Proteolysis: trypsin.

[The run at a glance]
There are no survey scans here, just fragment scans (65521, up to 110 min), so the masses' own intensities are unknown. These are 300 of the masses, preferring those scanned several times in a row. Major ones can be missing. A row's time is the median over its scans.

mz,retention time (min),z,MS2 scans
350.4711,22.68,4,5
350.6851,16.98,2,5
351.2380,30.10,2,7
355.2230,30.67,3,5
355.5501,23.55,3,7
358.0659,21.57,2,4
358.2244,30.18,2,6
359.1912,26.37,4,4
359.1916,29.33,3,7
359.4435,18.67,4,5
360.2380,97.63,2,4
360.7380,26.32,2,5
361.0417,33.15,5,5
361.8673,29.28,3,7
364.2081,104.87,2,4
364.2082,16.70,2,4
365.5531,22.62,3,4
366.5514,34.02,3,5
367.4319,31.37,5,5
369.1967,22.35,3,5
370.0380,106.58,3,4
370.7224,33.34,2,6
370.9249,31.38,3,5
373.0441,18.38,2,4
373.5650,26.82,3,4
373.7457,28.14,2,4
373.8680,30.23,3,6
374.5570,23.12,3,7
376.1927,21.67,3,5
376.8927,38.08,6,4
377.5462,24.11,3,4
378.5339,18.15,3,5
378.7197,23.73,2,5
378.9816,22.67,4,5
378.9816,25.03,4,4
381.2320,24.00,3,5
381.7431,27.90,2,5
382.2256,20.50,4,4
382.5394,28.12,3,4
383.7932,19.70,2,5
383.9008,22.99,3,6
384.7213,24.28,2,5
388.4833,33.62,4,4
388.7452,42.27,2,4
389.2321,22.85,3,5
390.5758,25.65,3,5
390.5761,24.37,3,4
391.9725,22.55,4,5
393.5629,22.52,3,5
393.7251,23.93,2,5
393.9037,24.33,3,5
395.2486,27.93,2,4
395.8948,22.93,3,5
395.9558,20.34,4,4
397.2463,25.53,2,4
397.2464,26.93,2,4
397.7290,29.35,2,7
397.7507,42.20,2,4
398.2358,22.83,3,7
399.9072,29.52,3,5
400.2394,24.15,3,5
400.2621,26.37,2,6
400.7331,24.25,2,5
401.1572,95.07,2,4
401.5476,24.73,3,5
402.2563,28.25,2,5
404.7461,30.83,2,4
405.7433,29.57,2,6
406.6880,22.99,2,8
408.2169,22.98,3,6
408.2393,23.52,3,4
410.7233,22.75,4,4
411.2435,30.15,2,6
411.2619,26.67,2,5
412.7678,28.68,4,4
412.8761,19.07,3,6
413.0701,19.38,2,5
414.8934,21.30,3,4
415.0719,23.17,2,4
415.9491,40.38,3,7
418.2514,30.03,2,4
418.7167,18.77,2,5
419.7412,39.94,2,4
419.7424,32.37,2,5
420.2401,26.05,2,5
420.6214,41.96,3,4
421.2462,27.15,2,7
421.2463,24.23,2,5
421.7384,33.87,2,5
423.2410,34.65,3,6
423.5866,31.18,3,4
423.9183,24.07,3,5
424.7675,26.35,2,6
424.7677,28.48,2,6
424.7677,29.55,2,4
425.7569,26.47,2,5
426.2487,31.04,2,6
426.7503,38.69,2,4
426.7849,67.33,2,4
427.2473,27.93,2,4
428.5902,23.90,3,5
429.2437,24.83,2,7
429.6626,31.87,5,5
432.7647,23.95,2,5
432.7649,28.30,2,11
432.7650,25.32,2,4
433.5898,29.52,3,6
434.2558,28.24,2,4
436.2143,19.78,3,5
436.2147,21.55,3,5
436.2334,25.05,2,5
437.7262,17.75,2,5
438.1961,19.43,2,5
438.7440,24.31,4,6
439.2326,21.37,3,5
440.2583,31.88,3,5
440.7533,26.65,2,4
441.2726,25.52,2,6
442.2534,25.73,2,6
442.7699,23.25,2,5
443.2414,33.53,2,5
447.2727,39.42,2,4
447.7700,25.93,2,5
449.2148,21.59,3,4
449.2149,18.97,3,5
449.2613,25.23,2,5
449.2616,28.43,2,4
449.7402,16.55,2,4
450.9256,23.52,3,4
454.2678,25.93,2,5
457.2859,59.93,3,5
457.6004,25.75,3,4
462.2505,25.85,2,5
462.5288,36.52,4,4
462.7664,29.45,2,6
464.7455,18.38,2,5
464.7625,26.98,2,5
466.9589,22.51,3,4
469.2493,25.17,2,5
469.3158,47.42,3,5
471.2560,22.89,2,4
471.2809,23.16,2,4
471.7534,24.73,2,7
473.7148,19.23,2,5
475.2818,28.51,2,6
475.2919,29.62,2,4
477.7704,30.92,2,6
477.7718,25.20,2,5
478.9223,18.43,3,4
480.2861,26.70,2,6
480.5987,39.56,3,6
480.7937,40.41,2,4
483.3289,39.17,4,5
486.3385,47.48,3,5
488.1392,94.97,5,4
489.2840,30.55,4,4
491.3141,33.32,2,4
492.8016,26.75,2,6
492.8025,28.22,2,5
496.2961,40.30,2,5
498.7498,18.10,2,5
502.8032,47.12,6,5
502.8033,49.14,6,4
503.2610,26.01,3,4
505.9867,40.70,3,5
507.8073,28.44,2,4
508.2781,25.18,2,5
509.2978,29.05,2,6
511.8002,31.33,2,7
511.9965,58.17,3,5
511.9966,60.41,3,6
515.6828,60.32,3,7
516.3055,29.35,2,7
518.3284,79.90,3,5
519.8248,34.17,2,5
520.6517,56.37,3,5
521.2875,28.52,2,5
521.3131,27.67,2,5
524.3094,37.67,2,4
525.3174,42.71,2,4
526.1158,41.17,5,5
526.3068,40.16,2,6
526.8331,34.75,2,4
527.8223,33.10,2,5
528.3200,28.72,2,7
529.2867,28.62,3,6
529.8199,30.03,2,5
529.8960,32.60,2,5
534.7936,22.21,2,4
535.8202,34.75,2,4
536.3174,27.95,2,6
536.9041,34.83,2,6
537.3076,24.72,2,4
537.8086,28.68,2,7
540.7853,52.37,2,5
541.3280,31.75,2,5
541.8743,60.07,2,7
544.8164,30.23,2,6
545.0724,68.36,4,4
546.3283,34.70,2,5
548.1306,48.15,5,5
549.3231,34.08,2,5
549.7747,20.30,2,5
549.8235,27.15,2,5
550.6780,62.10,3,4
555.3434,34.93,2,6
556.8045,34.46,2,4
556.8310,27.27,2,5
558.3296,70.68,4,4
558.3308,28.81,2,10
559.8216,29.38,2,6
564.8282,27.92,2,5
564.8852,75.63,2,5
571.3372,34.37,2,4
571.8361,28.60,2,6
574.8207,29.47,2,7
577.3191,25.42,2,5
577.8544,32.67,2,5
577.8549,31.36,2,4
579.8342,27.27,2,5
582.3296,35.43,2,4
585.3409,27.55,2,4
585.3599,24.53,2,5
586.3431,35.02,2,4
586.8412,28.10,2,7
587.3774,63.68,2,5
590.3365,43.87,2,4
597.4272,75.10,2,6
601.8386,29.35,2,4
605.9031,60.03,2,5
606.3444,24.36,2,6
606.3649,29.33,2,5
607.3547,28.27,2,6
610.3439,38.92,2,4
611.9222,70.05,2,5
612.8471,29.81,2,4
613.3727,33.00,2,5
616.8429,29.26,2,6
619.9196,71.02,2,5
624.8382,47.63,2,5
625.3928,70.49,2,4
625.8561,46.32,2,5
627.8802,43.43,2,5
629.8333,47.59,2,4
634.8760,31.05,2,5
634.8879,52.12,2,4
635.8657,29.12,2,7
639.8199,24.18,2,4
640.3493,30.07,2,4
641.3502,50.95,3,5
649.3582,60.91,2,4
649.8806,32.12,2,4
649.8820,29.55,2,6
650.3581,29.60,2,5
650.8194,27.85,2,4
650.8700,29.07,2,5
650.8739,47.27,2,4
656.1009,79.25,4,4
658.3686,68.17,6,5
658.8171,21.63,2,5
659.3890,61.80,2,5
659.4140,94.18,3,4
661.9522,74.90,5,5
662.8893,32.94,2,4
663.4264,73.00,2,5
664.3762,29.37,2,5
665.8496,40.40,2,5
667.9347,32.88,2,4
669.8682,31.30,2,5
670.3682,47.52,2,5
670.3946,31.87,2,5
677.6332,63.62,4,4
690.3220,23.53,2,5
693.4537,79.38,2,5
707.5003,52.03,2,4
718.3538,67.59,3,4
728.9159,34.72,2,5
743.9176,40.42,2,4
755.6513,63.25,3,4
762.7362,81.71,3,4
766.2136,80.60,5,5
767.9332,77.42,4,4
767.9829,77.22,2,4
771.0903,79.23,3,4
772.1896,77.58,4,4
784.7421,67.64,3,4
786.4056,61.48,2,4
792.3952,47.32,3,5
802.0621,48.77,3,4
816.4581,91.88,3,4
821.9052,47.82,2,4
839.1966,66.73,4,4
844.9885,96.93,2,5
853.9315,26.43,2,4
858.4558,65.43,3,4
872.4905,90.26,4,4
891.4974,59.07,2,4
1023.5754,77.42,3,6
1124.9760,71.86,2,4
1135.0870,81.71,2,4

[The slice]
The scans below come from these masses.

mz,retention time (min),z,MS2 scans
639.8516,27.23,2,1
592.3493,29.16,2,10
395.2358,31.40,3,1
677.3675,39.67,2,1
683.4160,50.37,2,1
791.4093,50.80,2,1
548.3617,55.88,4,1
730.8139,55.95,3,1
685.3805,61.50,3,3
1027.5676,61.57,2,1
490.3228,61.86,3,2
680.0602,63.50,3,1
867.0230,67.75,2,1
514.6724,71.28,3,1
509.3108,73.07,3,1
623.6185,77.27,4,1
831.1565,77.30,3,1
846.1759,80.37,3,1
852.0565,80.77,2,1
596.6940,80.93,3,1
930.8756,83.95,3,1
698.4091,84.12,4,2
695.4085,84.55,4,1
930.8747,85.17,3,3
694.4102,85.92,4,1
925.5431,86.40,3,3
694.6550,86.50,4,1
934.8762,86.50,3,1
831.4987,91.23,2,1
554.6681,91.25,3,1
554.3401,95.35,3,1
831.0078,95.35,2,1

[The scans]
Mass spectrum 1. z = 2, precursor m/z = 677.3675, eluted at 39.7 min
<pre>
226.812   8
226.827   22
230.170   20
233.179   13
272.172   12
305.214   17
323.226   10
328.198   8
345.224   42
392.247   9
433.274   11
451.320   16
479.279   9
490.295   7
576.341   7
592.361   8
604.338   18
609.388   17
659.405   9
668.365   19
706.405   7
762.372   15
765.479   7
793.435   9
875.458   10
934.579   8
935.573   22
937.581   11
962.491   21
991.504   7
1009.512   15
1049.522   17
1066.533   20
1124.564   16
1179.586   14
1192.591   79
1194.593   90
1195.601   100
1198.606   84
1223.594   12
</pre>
Top hit: [+304.2071]-SSLGGSSEGIR
ID confidence: confident
Labelled peaks:
* 305.214 = whole tag
* 328.198 = y3-NH3
* 345.224 = y3
* 392.247 = b1
* 479.279 = b2
* 592.361 = b3
* 668.365 = precursor-H2O^2+
* 706.405 = b5
* 762.372 = y8
* 793.435 = b6
* 875.458 = y9
* 962.491 = y10
* 991.504 = b8-H2O
* 1009.512 = b8
* 1066.533 = b9

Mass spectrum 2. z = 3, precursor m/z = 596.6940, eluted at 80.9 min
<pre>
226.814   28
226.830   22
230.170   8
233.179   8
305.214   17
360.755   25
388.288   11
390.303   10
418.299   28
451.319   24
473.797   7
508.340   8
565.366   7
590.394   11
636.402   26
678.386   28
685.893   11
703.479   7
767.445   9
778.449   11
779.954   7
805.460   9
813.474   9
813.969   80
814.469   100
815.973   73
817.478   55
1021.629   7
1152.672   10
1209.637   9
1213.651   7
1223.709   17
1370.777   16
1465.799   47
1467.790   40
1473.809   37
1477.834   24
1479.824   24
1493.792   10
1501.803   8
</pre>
Top hit: [+304.2071]-LFAMATELRK[+304.2071]
ID confidence: confident
Labelled peaks:
* 305.214 = whole tag
* 360.755 = y3^2+
* 390.303 = a1
* 418.299 = b1
* 451.319 = y1
* 565.366 = b2
* 590.394 = y2-NH3
* 636.402 = b3
* 685.893 = y9^2+
* 703.479 = y3-NH3
* 767.445 = b4
* 1021.629 = y6
* 1152.672 = y7
* 1223.709 = y8
* 1370.777 = y9

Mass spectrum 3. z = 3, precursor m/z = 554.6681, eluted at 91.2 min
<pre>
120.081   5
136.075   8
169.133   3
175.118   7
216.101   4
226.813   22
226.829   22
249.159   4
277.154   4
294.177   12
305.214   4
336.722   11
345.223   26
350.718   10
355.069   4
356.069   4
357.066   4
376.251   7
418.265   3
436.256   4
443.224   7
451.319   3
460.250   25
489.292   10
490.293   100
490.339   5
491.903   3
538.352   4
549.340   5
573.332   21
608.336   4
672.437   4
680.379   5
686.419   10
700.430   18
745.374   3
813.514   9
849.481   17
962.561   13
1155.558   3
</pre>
Top hit: [+304.2071]-ANPLLYLIN[+0.9840]GLR
ID confidence: confident
Labelled peaks:
* 136.075 = imm. Y
* 175.118 = y1
* 249.159 = int LY-CO
* 277.154 = int LY
* 305.214 = whole tag
* 345.223 = y3
* 376.251 = b1
* 443.224 = y4-NH3
* 460.250 = y4
* 490.293 = b2
* 573.332 = y5
* 672.437 = a4
* 686.419 = y6
* 700.430 = b4
* 813.514 = b5
* 849.481 = y7
* 962.561 = y8

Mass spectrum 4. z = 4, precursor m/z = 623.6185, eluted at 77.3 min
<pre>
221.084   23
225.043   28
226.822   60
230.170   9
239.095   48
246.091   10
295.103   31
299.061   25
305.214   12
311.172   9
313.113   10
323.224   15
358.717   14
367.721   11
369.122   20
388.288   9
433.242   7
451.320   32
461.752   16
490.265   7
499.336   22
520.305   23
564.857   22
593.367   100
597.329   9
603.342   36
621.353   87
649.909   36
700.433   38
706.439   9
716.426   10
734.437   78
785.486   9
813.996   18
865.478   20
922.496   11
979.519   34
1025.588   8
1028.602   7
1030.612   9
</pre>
Top hit: [+304.2071]-SGATIMGGLTLGMNK[+304.2071]K[+304.2071]
ID confidence: confident
Labelled peaks:
* 246.091 = int MN
* 305.214 = whole tag
* 451.320 = y1
* 499.336 = y3^2+
* 520.305 = b3
* 564.857 = y4^2+
* 593.367 = y5^2+
* 603.342 = b4-H2O
* 621.353 = b4
* 649.909 = y6^2+
* 700.433 = y7^2+
* 706.439 = a5
* 716.426 = b5-H2O
* 734.437 = b5
* 785.486 = y9^2+
* 813.996 = y10^2+
* 865.478 = b6
* 922.496 = b7
* 979.519 = b8

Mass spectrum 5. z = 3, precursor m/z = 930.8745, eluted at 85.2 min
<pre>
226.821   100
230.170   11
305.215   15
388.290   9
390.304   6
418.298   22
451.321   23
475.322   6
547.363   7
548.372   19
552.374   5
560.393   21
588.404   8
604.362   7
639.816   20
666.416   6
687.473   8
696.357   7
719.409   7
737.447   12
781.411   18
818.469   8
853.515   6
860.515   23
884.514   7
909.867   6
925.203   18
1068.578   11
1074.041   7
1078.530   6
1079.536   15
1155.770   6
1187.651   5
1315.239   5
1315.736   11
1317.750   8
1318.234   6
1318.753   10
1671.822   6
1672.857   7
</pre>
Top hit: [+304.2071]-LGIVK[+304.2071]PWNSTW[+15.9949]FANTK[+304.2071]
ID confidence: tentative
Also possible: [+304.2071]-LGIVK[+304.2071]PW[+15.9949]NSTWFANTK[+304.2071] (doubtful)
Localization is not certain.
Labelled peaks for the first candidate:
* 305.215 = whole tag
* 390.304 = a1
* 418.298 = b1
* 451.321 = y1
* 475.322 = b2
* 552.374 = y2
* 560.393 = b5^2+
* 588.404 = b3
* 666.416 = y3
* 687.473 = b4
* 737.447 = y4
* 884.514 = y5
* 925.203 = precursor-NH3^3+
* 1068.578 = y6-H2O
* 1187.651 = y7
* 1671.822 = y11

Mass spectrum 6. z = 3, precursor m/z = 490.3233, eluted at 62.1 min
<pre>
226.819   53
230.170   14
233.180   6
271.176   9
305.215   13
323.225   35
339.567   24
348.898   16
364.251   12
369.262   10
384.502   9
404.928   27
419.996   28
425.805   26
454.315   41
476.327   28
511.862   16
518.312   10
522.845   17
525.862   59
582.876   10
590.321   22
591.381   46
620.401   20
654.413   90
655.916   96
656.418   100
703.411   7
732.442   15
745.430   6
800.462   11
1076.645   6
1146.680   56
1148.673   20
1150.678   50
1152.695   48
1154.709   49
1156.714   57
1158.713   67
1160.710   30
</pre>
Top hit: [+304.2071]-K[+304.2071]LTVMIR
ID confidence: leaning
Labelled peaks:
* 271.176 = y2-NH3
* 305.215 = whole tag
* 369.262 = b1^2+
* 425.805 = b2^2+
* 476.327 = b3^2+
* 518.312 = y4
* 525.862 = b4^2+
* 582.876 = b5-NH3^2+
* 591.381 = b5^2+
* 732.442 = y6

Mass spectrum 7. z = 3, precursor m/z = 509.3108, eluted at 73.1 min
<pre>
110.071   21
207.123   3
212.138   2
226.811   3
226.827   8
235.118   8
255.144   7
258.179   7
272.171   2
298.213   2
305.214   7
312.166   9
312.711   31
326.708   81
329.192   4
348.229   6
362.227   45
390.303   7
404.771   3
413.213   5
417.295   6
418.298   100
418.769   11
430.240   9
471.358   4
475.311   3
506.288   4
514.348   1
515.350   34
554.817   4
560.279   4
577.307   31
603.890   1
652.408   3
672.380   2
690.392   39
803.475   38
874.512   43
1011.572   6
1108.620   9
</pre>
Top hit: [+304.2071]-LPHALLFTGPR
ID confidence: confident
Labelled peaks:
* 110.071 = imm. H
* 207.123 = int PH-CO
* 235.118 = int PH
* 255.144 = y2-NH3
* 272.171 = y2
* 298.213 = int ALL
* 305.214 = whole tag
* 312.166 = y3-NH3
* 326.708 = b3^2+
* 329.192 = y3
* 362.227 = b4^2+
* 390.303 = a1
* 413.213 = y4-NH3
* 418.298 = b1
* 418.769 = b5^2+
* 430.240 = y4
* 475.311 = b6^2+
* 506.288 = y9^2+
* 515.350 = b2
* 554.817 = y10^2+
* 560.279 = y5-NH3
* 577.307 = y5
* 652.408 = b3
* 672.380 = y6-H2O
* 690.392 = y6
* 803.475 = y7
* 874.512 = y8
* 1011.572 = y9
* 1108.620 = y10

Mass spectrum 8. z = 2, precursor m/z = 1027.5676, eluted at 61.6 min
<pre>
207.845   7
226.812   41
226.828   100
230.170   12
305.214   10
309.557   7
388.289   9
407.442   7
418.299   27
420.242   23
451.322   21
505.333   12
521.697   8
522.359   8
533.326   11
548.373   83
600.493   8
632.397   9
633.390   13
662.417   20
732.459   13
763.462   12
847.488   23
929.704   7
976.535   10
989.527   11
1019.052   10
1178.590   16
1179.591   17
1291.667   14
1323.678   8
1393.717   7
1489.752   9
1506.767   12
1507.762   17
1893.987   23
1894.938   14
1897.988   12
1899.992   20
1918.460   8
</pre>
Top hit: [+304.2071]-LSQVDESDLTNPK[+304.2071]
ID confidence: confident
Labelled peaks:
* 305.214 = whole tag
* 418.299 = b1
* 451.322 = y1
* 505.333 = b2
* 548.373 = y2
* 633.390 = b3
* 662.417 = y3
* 732.459 = b4
* 763.462 = y4
* 847.488 = b5
* 976.535 = b6
* 1019.052 = precursor-NH3^2+
* 1178.590 = b8
* 1179.591 = b8 M+1
* 1291.667 = b9
* 1489.752 = b11-NH3
* 1506.767 = b11
* 1507.762 = b11 M+1

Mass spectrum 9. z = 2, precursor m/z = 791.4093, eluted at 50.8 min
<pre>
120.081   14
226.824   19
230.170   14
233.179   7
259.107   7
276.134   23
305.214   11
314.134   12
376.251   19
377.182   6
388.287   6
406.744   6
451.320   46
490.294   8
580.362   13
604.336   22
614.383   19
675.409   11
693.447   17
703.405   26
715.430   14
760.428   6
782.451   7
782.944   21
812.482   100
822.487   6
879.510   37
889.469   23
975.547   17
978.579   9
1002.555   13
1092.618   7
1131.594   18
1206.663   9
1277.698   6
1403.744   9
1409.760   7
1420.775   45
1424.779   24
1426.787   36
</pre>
Top hit: FQTTEYPTYK[+304.2071]
ID confidence: confident
Labelled peaks:
* 120.081 = imm. F
* 259.107 = b2-NH3
* 276.134 = b2
* 305.214 = whole tag
* 377.182 = b3
* 451.320 = y1
* 614.383 = y2
* 715.430 = y3
* 812.482 = y4
* 975.547 = y5

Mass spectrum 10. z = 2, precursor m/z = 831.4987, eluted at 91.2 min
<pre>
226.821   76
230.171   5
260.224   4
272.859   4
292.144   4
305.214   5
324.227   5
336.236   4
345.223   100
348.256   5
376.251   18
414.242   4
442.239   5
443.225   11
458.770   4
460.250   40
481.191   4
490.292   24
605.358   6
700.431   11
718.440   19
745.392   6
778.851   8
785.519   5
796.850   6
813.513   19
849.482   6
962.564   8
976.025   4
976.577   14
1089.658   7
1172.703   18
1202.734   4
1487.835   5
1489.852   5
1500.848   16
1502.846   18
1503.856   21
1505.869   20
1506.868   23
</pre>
The same neutral mass as scan 3, in a different charge state and at about the same time. The peaks in common include that scan's b1, b2, b4, b5, y3, y4, y7 and y8.
Top hit: [+304.2071]-ANPLLYLIN[+0.9840]GLR
ID confidence: confident
Labelled peaks:
* 305.214 = whole tag
* 324.227 = int PLL
* 345.223 = y3
* 348.256 = a1
* 376.251 = b1
* 442.239 = y4-H2O
* 443.225 = y4-NH3
* 460.250 = y4
* 490.292 = b2
* 700.431 = b4
* 785.519 = a5
* 813.513 = b5
* 849.482 = y7
* 962.564 = y8
* 976.577 = b6
* 1089.658 = b7
* 1172.703 = y10
* 1202.734 = b8

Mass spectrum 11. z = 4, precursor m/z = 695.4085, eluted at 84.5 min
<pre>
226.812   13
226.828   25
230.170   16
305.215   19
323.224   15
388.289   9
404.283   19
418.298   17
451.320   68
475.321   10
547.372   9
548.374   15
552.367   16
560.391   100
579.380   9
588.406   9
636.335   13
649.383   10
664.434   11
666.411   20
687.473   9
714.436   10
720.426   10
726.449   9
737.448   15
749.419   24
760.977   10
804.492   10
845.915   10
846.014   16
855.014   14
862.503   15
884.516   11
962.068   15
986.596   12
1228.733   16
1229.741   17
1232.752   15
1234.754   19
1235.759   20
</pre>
Top hit: [+304.2071]-LGIVK[+304.2071]PW[+3.9949]NSTWFANTK[+304.2071]
ID confidence: fairly confident
Labelled peaks:
* 305.215 = whole tag
* 418.298 = b1
* 451.320 = y1
* 475.321 = b2
* 552.367 = y2
* 560.391 = b5^2+
* 588.406 = b3
* 649.383 = y3-NH3
* 666.411 = y3
* 687.473 = b4
* 720.426 = y4-NH3
* 737.448 = y4
* 760.977 = b8^2+
* 804.492 = b9^2+
* 846.014 = b10-H2O^2+
* 855.014 = b10^2+
* 884.516 = y5

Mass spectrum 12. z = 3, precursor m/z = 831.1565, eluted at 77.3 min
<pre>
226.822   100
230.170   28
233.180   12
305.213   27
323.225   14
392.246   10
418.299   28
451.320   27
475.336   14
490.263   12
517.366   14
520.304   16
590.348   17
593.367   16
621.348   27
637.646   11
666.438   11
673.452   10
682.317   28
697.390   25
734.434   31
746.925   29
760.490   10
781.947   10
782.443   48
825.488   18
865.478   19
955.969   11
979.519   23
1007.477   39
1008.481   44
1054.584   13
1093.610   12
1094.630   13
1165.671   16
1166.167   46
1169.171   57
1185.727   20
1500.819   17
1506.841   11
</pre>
The same neutral mass as scan 4, at another charge and at about the same time. Recurring here: scan 4's b3, b4, b5, b6, b8, y1 and y5^2+.
Top hit: [+304.2071]-SGATIMGGLTLGMNK[+304.2071]K[+304.2071]
ID confidence: confident
Labelled peaks:
* 305.213 = whole tag
* 392.246 = b1
* 451.320 = y1
* 520.304 = b3
* 593.367 = y5^2+
* 621.348 = b4
* 734.434 = b5
* 825.488 = precursor-NH3^3+
* 865.478 = b6
* 979.519 = b8
* 1185.727 = y5

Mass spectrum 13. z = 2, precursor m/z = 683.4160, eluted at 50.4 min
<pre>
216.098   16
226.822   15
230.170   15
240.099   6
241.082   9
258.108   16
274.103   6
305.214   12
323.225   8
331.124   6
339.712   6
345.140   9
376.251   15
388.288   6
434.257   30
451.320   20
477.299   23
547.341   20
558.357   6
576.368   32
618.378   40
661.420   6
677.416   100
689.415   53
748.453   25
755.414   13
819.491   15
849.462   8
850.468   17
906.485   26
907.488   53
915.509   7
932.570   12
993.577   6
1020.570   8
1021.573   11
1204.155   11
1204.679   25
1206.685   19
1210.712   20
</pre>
Top hit: [+304.2071]-ELAAPEK[+304.2071]
ID confidence: confident
Labelled peaks:
* 305.214 = whole tag
* 434.257 = b1
* 451.320 = y1
* 547.341 = b2
* 618.378 = b3
* 661.420 = a4
* 677.416 = y3
* 689.415 = b4
* 748.453 = y4
* 819.491 = y5
* 915.509 = b6
* 932.570 = y6

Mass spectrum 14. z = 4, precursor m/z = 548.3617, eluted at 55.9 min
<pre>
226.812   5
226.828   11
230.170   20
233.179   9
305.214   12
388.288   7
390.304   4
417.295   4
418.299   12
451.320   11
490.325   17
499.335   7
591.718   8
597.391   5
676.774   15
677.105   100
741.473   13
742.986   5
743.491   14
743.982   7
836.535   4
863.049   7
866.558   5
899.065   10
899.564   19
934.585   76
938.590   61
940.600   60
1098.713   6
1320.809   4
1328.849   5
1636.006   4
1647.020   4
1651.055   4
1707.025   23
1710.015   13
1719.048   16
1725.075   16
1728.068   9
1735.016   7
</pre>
Top hit: [+304.2071]-LK[+304.2071]EITGGK[+304.2071]K[+304.2071]
ID confidence: fairly confident
Labelled peaks:
* 305.214 = whole tag
* 390.304 = a1
* 417.295 = b2-NH3^2+
* 418.299 = b1
* 451.320 = y1
* 490.325 = b3^2+
* 499.335 = y4^2+
* 591.718 = y8^3+
* 597.391 = b5^2+
* 1098.713 = y5

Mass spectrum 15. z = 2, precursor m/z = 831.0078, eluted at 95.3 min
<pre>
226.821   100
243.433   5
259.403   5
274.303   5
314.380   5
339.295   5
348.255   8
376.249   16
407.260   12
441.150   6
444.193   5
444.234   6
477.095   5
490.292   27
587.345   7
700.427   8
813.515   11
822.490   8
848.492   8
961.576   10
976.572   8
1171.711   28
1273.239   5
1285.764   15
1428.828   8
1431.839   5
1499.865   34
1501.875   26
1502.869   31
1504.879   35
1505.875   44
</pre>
Relative to scan 3, the neutral mass is about 0.98 Da lighter. The peaks in common include that scan's b1, b2, b4 and b5. Shifted by that mass: that scan's y7 to 848.492, y8 to 961.576.
Top hit: [+304.2071]-ANPLLYLINGLR
ID confidence: confident
Labelled peaks:
* 348.255 = a1
* 376.249 = b1
* 490.292 = b2
* 587.345 = b3
* 700.427 = b4
* 813.515 = b5
* 822.490 = precursor-NH3^2+
* 848.492 = y7
* 961.576 = y8
* 976.572 = b6
* 1171.711 = y10
* 1285.764 = y11

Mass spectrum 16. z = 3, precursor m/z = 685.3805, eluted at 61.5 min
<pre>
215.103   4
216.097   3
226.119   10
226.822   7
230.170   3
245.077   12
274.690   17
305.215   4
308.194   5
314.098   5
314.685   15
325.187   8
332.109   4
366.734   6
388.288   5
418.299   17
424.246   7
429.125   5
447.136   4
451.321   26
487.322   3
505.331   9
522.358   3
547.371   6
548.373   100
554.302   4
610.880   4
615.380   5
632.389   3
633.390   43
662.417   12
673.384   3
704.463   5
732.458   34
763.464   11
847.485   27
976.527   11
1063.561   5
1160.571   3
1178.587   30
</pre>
Same neutral mass as scan 8, at another charge and at about the same time. Shared peaks include that scan's b4, b5, b6, b8, y1, y2, y3 and y4.
Top hit: [+304.2071]-LSQVDESDLTNPK[+304.2071]
ID confidence: confident
Labelled peaks:
* 215.103 = int VD
* 216.097 = int SQ
* 245.077 = int DE
* 274.690 = y2^2+
* 305.215 = whole tag
* 314.098 = int DES-H2O
* 332.109 = int DES
* 418.299 = b1
* 447.136 = int DESD
* 451.321 = y1
* 487.322 = b2-H2O
* 505.331 = b2
* 548.373 = y2
* 615.380 = b3-H2O
* 633.390 = b3
* 662.417 = y3
* 704.463 = a4
* 732.458 = b4
* 763.464 = y4
* 847.485 = b5
* 976.527 = b6
* 1063.561 = b7
* 1160.571 = b8-H2O
* 1178.587 = b8

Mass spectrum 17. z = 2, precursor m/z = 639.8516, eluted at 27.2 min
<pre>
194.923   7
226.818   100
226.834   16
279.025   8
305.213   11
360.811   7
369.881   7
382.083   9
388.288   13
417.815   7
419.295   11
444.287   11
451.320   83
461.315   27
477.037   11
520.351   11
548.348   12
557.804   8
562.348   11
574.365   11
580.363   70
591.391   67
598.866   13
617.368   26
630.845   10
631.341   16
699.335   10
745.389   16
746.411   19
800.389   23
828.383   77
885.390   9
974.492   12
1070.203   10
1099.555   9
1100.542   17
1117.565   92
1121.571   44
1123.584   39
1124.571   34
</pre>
Top hit: no peptide assigned

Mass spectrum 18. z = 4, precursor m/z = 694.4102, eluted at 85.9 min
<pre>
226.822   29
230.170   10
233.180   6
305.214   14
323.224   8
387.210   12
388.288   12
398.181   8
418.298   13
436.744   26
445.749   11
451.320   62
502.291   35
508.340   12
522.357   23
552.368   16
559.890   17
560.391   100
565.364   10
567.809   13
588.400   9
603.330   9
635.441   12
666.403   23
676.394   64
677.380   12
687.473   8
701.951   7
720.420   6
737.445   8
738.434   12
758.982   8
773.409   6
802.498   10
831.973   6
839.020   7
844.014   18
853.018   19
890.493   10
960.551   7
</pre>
Relative to scan 11, this peptide measures about 3.99 Da lighter. The peaks in common include scan 11's b1, b3, b4, b5^2+, y1, y2, y3 and y4. Moved by the same mass, divided by the ion's charge: that scan's b8^2+ to 758.982, b9^2+ to 802.498, b10^2+ to 853.018.
Top hit: [+304.2071]-LGIVK[+304.2071]PWNSTWFANTK[+304.2071]
ID confidence: confident
Labelled peaks:
* 305.214 = whole tag
* 398.181 = int PWN
* 418.298 = b1
* 451.320 = y1
* 552.368 = y2
* 560.391 = b5^2+
* 588.400 = b3
* 666.403 = y3
* 687.473 = b4
* 701.951 = b7^2+
* 720.420 = y4-NH3
* 737.445 = y4
* 758.982 = b8^2+
* 802.498 = b9^2+
* 844.014 = b10-H2O^2+
* 853.018 = b10^2+

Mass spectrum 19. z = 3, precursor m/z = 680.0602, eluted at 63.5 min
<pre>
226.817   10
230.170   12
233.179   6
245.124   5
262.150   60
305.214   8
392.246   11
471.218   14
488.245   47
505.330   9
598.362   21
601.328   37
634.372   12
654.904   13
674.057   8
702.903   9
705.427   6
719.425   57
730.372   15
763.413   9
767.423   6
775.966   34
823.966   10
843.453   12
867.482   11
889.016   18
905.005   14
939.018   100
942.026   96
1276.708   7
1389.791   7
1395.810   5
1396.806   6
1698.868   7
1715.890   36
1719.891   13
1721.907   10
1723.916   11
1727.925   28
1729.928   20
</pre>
Top hit: [+304.2071]-SIEEK[+304.2071]IEIPESR
ID confidence: confident
Labelled peaks:
* 245.124 = y2-NH3
* 262.150 = y2
* 305.214 = whole tag
* 392.246 = b1
* 471.218 = y4-NH3
* 488.245 = y4
* 505.330 = b2
* 598.362 = b5^2+
* 601.328 = y5
* 634.372 = b3
* 654.904 = b6^2+
* 674.057 = precursor-H2O^3+
* 702.903 = y9^2+
* 719.425 = b7^2+
* 730.372 = y6
* 763.413 = b4
* 767.423 = y10^2+
* 775.966 = b8^2+
* 823.966 = y11^2+
* 843.453 = y7
* 889.016 = b10^2+

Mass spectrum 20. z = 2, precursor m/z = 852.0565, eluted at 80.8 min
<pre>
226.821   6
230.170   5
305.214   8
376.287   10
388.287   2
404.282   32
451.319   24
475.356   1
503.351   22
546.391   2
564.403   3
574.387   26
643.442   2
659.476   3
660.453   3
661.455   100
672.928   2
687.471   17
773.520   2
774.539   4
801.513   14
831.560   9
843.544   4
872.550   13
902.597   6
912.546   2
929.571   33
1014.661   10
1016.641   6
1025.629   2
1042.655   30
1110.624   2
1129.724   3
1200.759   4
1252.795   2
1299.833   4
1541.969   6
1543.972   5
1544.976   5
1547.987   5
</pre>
Top hit: [+304.2071]-VVALNAGIPLK[+304.2071]
ID confidence: confident
Labelled peaks:
* 305.214 = whole tag
* 376.287 = a1
* 404.282 = b1
* 451.319 = y1
* 475.356 = a2
* 503.351 = b2
* 546.391 = a3
* 564.403 = y2
* 574.387 = b3
* 643.442 = y3-H2O
* 659.476 = a4
* 661.455 = y3
* 687.471 = b4
* 773.520 = a5
* 774.539 = y4
* 801.513 = b5
* 831.560 = y5
* 843.544 = precursor-NH3^2+
* 872.550 = b6
* 902.597 = y6
* 912.546 = b7-NH3
* 929.571 = b7
* 1014.661 = a8
* 1016.641 = y7
* 1025.629 = b8-NH3
* 1042.655 = b8
* 1129.724 = y8
* 1200.759 = y9
* 1252.795 = b10
* 1299.833 = y10

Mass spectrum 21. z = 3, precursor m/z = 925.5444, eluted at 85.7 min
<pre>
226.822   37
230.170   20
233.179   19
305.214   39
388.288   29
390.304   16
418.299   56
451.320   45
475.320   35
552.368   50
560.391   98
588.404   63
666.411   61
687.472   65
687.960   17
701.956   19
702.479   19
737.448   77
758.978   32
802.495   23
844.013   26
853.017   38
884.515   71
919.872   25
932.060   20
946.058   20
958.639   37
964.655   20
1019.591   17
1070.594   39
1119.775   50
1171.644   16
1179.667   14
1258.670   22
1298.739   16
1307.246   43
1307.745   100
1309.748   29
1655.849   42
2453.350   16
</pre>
The same neutral mass as scan 18, in a different charge state and at about the same time. The peaks in common include that scan's b7^2+, b8^2+, b9^2+, b10^2+, y1, y2, y3 and y4.
Top hit: [+304.2071]-LGIVK[+304.2071]PWNSTWFANTK[+304.2071]
ID confidence: confident
Labelled peaks:
* 305.214 = whole tag
* 390.304 = a1
* 418.299 = b1
* 451.320 = y1
* 475.320 = b2
* 552.368 = y2
* 560.391 = b5^2+
* 588.404 = b3
* 666.411 = y3
* 687.472 = b4
* 701.956 = b7^2+
* 702.479 = int GIVK[+304.2071]
* 737.448 = y4
* 758.978 = b8^2+
* 802.495 = b9^2+
* 844.013 = b10-H2O^2+
* 853.017 = b10^2+
* 884.515 = y5
* 919.872 = precursor-NH3^3+
* 946.058 = b11^2+
* 1019.591 = b12^2+
* 1070.594 = y6
* 1119.775 = b5
* 1171.644 = y7
* 1258.670 = y8
* 1655.849 = y11

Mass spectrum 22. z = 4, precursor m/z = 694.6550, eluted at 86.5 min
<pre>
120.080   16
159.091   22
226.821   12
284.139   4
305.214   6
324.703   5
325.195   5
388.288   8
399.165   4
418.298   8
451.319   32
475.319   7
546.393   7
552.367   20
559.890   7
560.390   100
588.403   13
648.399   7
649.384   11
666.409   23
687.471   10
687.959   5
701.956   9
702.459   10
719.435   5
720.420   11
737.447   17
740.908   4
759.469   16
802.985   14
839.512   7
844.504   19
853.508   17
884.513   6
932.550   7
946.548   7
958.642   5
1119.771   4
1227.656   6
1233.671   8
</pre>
Compared with scan 18, this peptide measures about 0.98 Da heavier. Recurring here: that scan's b3, b4, b5^2+, b7^2+, y1, y2, y3 and y4. Shifted by that mass, divided by the ion's charge: scan 18's b8^2+ to 759.469, b9^2+ to 802.985, b10^2+ to 853.508.
Top hit: [+304.2071]-LGIVK[+304.2071]PWN[+0.9840]STWFANTK[+304.2071]
ID confidence: confident
Labelled peaks:
* 120.080 = imm. F
* 159.091 = imm. W
* 284.139 = int PW
* 305.214 = whole tag
* 324.703 = y3-H2O^2+
* 325.195 = y3-NH3^2+
* 399.165 = int PWN[+0.9840]
* 418.298 = b1
* 451.319 = y1
* 475.319 = b2
* 552.367 = y2
* 560.390 = b5^2+
* 588.403 = b3
* 648.399 = y3-H2O
* 649.384 = y3-NH3
* 666.409 = y3
* 687.471 = b4
* 701.956 = b7^2+
* 702.459 = b7^2+ M+1
* 719.435 = y4-H2O
* 720.420 = y4-NH3
* 737.447 = y4
* 759.469 = b8^2+
* 802.985 = b9^2+
* 844.504 = b10-H2O^2+
* 853.508 = b10^2+
* 884.513 = y5
* 946.548 = b11^2+
* 1119.771 = b5

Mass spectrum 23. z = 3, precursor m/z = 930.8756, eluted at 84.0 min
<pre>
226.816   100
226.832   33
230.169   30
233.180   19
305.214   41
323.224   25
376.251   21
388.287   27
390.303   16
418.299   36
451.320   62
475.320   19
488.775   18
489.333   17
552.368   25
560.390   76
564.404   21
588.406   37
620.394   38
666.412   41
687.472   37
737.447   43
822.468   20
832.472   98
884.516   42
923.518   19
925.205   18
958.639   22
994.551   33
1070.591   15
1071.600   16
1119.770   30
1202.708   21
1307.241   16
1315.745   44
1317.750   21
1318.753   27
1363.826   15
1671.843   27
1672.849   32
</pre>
Against scan 18, this peptide measures about 15.99 Da heavier. The peaks in common include that scan's b1, b3, b4, b5^2+, y1, y2, y3 and y4.
Top hit: [+304.2071]-LGIVK[+304.2071]PW[+15.9949]NSTWFANTK[+304.2071]
ID confidence: leaning
Also possible: [+304.2071]-LGIVK[+304.2071]P[+15.9949]WNSTWFANTK[+304.2071] (doubtful)
Localization is not certain.
Labelled peaks for the first candidate:
* 305.214 = whole tag
* 390.303 = a1
* 418.299 = b1
* 451.320 = y1
* 475.320 = b2
* 552.368 = y2
* 560.390 = b5^2+
* 588.406 = b3
* 666.412 = y3
* 687.472 = b4
* 737.447 = y4
* 884.516 = y5
* 925.205 = precursor-NH3^3+
* 1070.591 = y6
* 1071.600 = y6 M+1
* 1119.770 = b5
* 1671.843 = y11
* 1672.849 = y11 M+1

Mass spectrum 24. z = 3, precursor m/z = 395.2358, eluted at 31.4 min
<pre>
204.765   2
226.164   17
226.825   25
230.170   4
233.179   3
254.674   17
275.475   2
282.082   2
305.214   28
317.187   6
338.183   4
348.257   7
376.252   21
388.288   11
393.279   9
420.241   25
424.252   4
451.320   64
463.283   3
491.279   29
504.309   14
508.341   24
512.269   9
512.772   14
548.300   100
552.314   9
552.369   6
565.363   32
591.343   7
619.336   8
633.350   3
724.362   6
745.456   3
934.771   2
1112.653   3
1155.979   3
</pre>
Top hit: [+304.2071]-DAGAGGK[+304.2071]
ID confidence: confident
Labelled peaks:
* 226.164 = y1^2+
* 254.674 = y2^2+
* 305.214 = whole tag
* 420.241 = b1
* 451.320 = y1
* 463.283 = a2
* 491.279 = b2
* 508.341 = y2
* 548.300 = b3
* 565.363 = y3
* 591.343 = a4
* 619.336 = b4

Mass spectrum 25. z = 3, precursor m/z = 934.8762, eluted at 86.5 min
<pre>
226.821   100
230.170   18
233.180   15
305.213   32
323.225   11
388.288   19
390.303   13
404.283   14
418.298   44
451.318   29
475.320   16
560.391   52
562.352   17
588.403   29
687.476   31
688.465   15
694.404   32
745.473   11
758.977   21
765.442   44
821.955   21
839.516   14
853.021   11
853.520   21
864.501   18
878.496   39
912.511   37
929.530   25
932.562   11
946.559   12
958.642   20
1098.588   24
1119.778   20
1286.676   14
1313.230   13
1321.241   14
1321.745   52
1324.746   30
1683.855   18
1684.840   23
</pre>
Relative to scan 18, this peptide measures about 28.00 Da heavier. Recurring here: scan 18's b1, b3, b4, b5^2+, b8^2+, b10^2+ and y1. Shifted by that mass: that scan's y3 to 694.404, y4 to 765.442.
Top hit: [+304.2071]-LGIVK[+304.2071]PWNSTWFANT[+27.9949]K[+304.2071]
ID confidence: fairly confident
Labelled peaks:
* 305.213 = whole tag
* 390.303 = a1
* 418.298 = b1
* 451.318 = y1
* 475.320 = b2
* 560.391 = b5^2+
* 562.352 = y2-H2O
* 588.403 = b3
* 687.476 = b4
* 694.404 = y3
* 758.977 = b8^2+
* 765.442 = y4
* 853.021 = b10^2+
* 853.520 = b10^2+ M+1
* 912.511 = y5
* 1098.588 = y6
* 1119.778 = b5
* 1286.676 = y8
* 1683.855 = y11

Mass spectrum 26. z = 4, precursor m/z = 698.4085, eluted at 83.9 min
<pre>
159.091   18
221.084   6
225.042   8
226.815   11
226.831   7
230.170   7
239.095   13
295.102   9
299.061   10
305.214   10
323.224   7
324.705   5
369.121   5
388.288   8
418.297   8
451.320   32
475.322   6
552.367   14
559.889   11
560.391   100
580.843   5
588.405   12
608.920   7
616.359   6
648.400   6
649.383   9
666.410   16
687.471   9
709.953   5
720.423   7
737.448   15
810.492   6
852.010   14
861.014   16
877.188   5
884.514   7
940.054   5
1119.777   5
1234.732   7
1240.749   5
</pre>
Compared with scan 18, the neutral mass is about 15.99 Da heavier. Recurring here: that scan's b1, b3, b4, b5^2+, y1, y2, y3 and y4. Shifted by that mass, divided by the ion's charge: that scan's b7^2+ to 709.953, b9^2+ to 810.492, b10^2+ to 861.014.
Top hit: [+304.2071]-LGIVK[+304.2071]PW[+15.9949]NSTWFANTK[+304.2071]
ID confidence: fairly confident
Labelled peaks:
* 159.091 = imm. W
* 305.214 = whole tag
* 324.705 = y3-H2O^2+
* 418.297 = b1
* 451.320 = y1
* 475.322 = b2
* 552.367 = y2
* 560.391 = b5^2+
* 588.405 = b3
* 608.920 = b6^2+
* 648.400 = y3-H2O
* 649.383 = y3-NH3
* 666.410 = y3
* 687.471 = b4
* 709.953 = b7^2+
* 720.423 = y4-NH3
* 737.448 = y4
* 810.492 = b9^2+
* 852.010 = b10-H2O^2+
* 861.014 = b10^2+
* 884.514 = y5
* 1119.777 = b5

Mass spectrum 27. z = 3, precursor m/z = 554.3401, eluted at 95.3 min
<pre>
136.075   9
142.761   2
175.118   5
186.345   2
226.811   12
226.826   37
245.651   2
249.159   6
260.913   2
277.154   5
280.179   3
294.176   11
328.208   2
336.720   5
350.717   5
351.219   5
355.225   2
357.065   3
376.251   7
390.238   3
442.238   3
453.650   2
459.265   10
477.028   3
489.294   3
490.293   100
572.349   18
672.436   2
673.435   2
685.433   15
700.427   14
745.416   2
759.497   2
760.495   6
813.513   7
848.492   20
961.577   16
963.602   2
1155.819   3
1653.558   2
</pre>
The same neutral mass as scan 15, in a different charge state and at about the same time. The peaks in common include scan 15's b1, b2, b4, b5, y7 and y8.
Top hit: [+304.2071]-ANPLLYLINGLR
ID confidence: confident
Labelled peaks:
* 136.075 = imm. Y
* 175.118 = y1
* 249.159 = int LY-CO
* 277.154 = int LY
* 376.251 = b1
* 390.238 = int LLY
* 442.238 = y4-NH3
* 459.265 = y4
* 490.293 = b2
* 572.349 = y5
* 672.436 = a4
* 685.433 = y6
* 700.427 = b4
* 813.513 = b5
* 848.492 = y7
* 961.577 = y8

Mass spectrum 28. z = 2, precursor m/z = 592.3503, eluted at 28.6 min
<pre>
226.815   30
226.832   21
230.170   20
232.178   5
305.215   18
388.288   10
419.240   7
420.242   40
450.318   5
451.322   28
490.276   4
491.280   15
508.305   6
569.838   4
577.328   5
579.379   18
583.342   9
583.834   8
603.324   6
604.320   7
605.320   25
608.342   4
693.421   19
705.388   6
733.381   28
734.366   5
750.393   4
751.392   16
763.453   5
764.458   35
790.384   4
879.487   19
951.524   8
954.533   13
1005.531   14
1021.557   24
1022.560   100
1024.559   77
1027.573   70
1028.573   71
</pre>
Same neutral mass as scan 24, in a different charge state, but 3 min earlier. The peaks in common include scan 24's b1, b2 and y1.
Top hit: [+304.2071]-DAGAGGK[+304.2071]
ID confidence: leaning
Also possible: [+304.2071]-DAGGAGK[+304.2071] (doubtful)
These differ by one swap of neighbours.
Labelled peaks for the first candidate:
* 305.215 = whole tag
* 420.242 = b1
* 451.322 = y1
* 491.280 = b2
* 583.342 = precursor-H2O^2+
* 583.834 = precursor-NH3^2+
* 693.421 = y5
* 705.388 = a6
* 733.381 = b6
* 764.458 = y6

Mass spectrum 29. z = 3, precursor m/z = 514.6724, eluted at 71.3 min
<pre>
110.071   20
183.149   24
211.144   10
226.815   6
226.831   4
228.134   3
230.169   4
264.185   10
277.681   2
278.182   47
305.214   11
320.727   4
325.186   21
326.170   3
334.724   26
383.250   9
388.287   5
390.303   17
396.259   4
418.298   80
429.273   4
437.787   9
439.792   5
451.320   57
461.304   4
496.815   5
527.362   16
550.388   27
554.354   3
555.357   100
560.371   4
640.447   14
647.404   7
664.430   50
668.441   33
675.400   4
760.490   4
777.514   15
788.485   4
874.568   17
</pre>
Top hit: [+304.2071]-IHLPLNVK[+304.2071]
ID confidence: confident
Labelled peaks:
* 110.071 = imm. H
* 183.149 = int LP-CO
* 211.144 = int LP
* 228.134 = int LN
* 278.182 = b2^2+
* 305.214 = whole tag
* 325.186 = int PLN
* 334.724 = b3^2+
* 383.250 = b4^2+
* 390.303 = a1
* 418.298 = b1
* 429.273 = y5-NH3^2+
* 437.787 = y5^2+
* 439.792 = b5^2+
* 451.320 = y1
* 496.815 = b6^2+
* 527.362 = a2
* 550.388 = y2
* 555.357 = b2
* 640.447 = a3
* 647.404 = y3-NH3
* 664.430 = y3
* 668.441 = b3
* 760.490 = y4-NH3
* 777.514 = y4
* 874.568 = y5

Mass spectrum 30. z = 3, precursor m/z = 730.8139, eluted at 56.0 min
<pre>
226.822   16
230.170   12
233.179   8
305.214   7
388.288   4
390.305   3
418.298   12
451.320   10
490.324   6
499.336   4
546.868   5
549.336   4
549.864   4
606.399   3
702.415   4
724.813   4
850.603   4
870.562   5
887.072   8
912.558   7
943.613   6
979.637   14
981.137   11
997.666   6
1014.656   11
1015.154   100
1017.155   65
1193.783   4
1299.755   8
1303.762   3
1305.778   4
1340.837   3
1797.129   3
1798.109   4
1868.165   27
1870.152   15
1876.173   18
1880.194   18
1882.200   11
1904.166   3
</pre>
The same neutral mass as scan 14, in a different charge state and at about the same time. The peaks in common include scan 14's b1, b3^2+, y1 and y4^2+.
Top hit: [+304.2071]-LK[+304.2071]EITGGK[+304.2071]K[+304.2071]
ID confidence: confident
Labelled peaks:
* 305.214 = whole tag
* 390.305 = a1
* 418.298 = b1
* 451.320 = y1
* 490.324 = b3^2+
* 499.336 = y4^2+
* 546.868 = b4^2+
* 549.864 = y5^2+
* 606.399 = y6^2+
* 724.813 = precursor-H2O^3+
* 850.603 = b2
* 870.562 = b8^2+
* 887.072 = y8^2+
* 979.637 = b3
* 997.666 = y4
* 1193.783 = b5
* 1340.837 = y7

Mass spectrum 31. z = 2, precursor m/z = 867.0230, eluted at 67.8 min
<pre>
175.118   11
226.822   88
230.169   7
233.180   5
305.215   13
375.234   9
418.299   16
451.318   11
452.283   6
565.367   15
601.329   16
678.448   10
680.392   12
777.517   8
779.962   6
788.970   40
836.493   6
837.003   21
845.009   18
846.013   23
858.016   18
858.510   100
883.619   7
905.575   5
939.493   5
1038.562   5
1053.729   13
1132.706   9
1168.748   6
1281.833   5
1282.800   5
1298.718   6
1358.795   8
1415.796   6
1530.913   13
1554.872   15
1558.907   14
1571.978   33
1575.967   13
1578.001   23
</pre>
Top hit: [+304.2071]-LFIVQARPETVR
ID confidence: confident
Labelled peaks:
* 175.118 = y1
* 305.215 = whole tag
* 375.234 = y3
* 418.299 = b1
* 565.367 = b2
* 601.329 = y5
* 678.448 = b3
* 777.517 = b4
* 779.962 = b11^2+
* 858.016 = precursor-H2O^2+
* 858.510 = precursor-NH3^2+
* 905.575 = b5
* 939.493 = y8-NH3
* 1038.562 = y9-NH3
* 1132.706 = b7
* 1298.718 = y11-NH3
* 1358.795 = b9
* 1558.907 = b11

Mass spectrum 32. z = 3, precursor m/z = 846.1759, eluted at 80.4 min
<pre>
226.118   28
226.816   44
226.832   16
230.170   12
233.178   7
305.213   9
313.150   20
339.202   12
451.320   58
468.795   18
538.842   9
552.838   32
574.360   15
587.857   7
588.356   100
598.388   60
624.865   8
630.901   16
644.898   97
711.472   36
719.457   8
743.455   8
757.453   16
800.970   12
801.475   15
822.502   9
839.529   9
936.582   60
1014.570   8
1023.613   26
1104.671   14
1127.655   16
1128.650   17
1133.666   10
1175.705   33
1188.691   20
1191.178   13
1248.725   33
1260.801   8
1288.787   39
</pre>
Top hit: [+304.2071]-GK[+304.2071]FYALPQSPQLFK[+304.2071]
ID confidence: confident
Labelled peaks:
* 226.118 = int PQ
* 305.213 = whole tag
* 313.150 = int PQS
* 339.202 = int LPQ
* 451.320 = y1
* 468.795 = y5^2+
* 552.838 = b4^2+
* 588.356 = b5^2+
* 598.388 = y2
* 624.865 = y8^2+
* 644.898 = b6^2+
* 711.472 = y3
* 757.453 = b8^2+
* 800.970 = b9^2+
* 801.475 = b9^2+ M+1
* 822.502 = y4-NH3
* 839.529 = y4
* 936.582 = y5
* 1023.613 = y6
* 1104.671 = b4
* 1133.666 = y7-H2O
* 1175.705 = b5
* 1248.725 = y8
* 1260.801 = a6
* 1288.787 = b6

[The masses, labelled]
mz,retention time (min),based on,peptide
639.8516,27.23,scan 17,not assigned
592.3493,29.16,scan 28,[+304.2071]-DAGAGGK[+304.2071] (uncertain)
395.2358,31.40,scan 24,[+304.2071]-DAGAGGK[+304.2071]
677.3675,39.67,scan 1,[+304.2071]-SSLGGSSEGIR
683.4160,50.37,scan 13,[+304.2071]-ELAAPEK[+304.2071]
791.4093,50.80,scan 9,FQTTEYPTYK[+304.2071]
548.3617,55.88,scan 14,[+304.2071]-LK[+304.2071]EITGGK[+304.2071]K[+304.2071]
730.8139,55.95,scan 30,[+304.2071]-LK[+304.2071]EITGGK[+304.2071]K[+304.2071]
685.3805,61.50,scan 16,[+304.2071]-LSQVDESDLTNPK[+304.2071]
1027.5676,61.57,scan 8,[+304.2071]-LSQVDESDLTNPK[+304.2071]
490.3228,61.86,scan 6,[+304.2071]-K[+304.2071]LTVMIR (uncertain)
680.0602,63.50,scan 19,[+304.2071]-SIEEK[+304.2071]IEIPESR
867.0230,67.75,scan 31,[+304.2071]-LFIVQARPETVR
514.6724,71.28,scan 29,[+304.2071]-IHLPLNVK[+304.2071]
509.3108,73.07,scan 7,[+304.2071]-LPHALLFTGPR
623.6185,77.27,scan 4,[+304.2071]-SGATIMGGLTLGMNK[+304.2071]K[+304.2071]
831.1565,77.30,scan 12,[+304.2071]-SGATIMGGLTLGMNK[+304.2071]K[+304.2071]
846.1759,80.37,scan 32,[+304.2071]-GK[+304.2071]FYALPQSPQLFK[+304.2071]
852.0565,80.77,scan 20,[+304.2071]-VVALNAGIPLK[+304.2071]
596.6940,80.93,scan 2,[+304.2071]-LFAMATELRK[+304.2071]
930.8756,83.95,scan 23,[+304.2071]-LGIVK[+304.2071]PW[+15.9949]NSTWFANTK[+304.2071] (uncertain)
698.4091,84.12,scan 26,[+304.2071]-LGIVK[+304.2071]PW[+15.9949]NSTWFANTK[+304.2071]
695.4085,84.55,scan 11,[+304.2071]-LGIVK[+304.2071]PW[+3.9949]NSTWFANTK[+304.2071]
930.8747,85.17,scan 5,[+304.2071]-LGIVK[+304.2071]PWNSTW[+15.9949]FANTK[+304.2071] (uncertain)
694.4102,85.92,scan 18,[+304.2071]-LGIVK[+304.2071]PWNSTWFANTK[+304.2071]
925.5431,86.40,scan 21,[+304.2071]-LGIVK[+304.2071]PWNSTWFANTK[+304.2071]
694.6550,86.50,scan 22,[+304.2071]-LGIVK[+304.2071]PWN[+0.9840]STWFANTK[+304.2071]
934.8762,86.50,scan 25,[+304.2071]-LGIVK[+304.2071]PWNSTWFANT[+27.9949]K[+304.2071]
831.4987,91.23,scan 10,[+304.2071]-ANPLLYLIN[+0.9840]GLR
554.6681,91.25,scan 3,[+304.2071]-ANPLLYLIN[+0.9840]GLR
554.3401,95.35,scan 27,[+304.2071]-ANPLLYLINGLR
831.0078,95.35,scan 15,[+304.2071]-ANPLLYLINGLR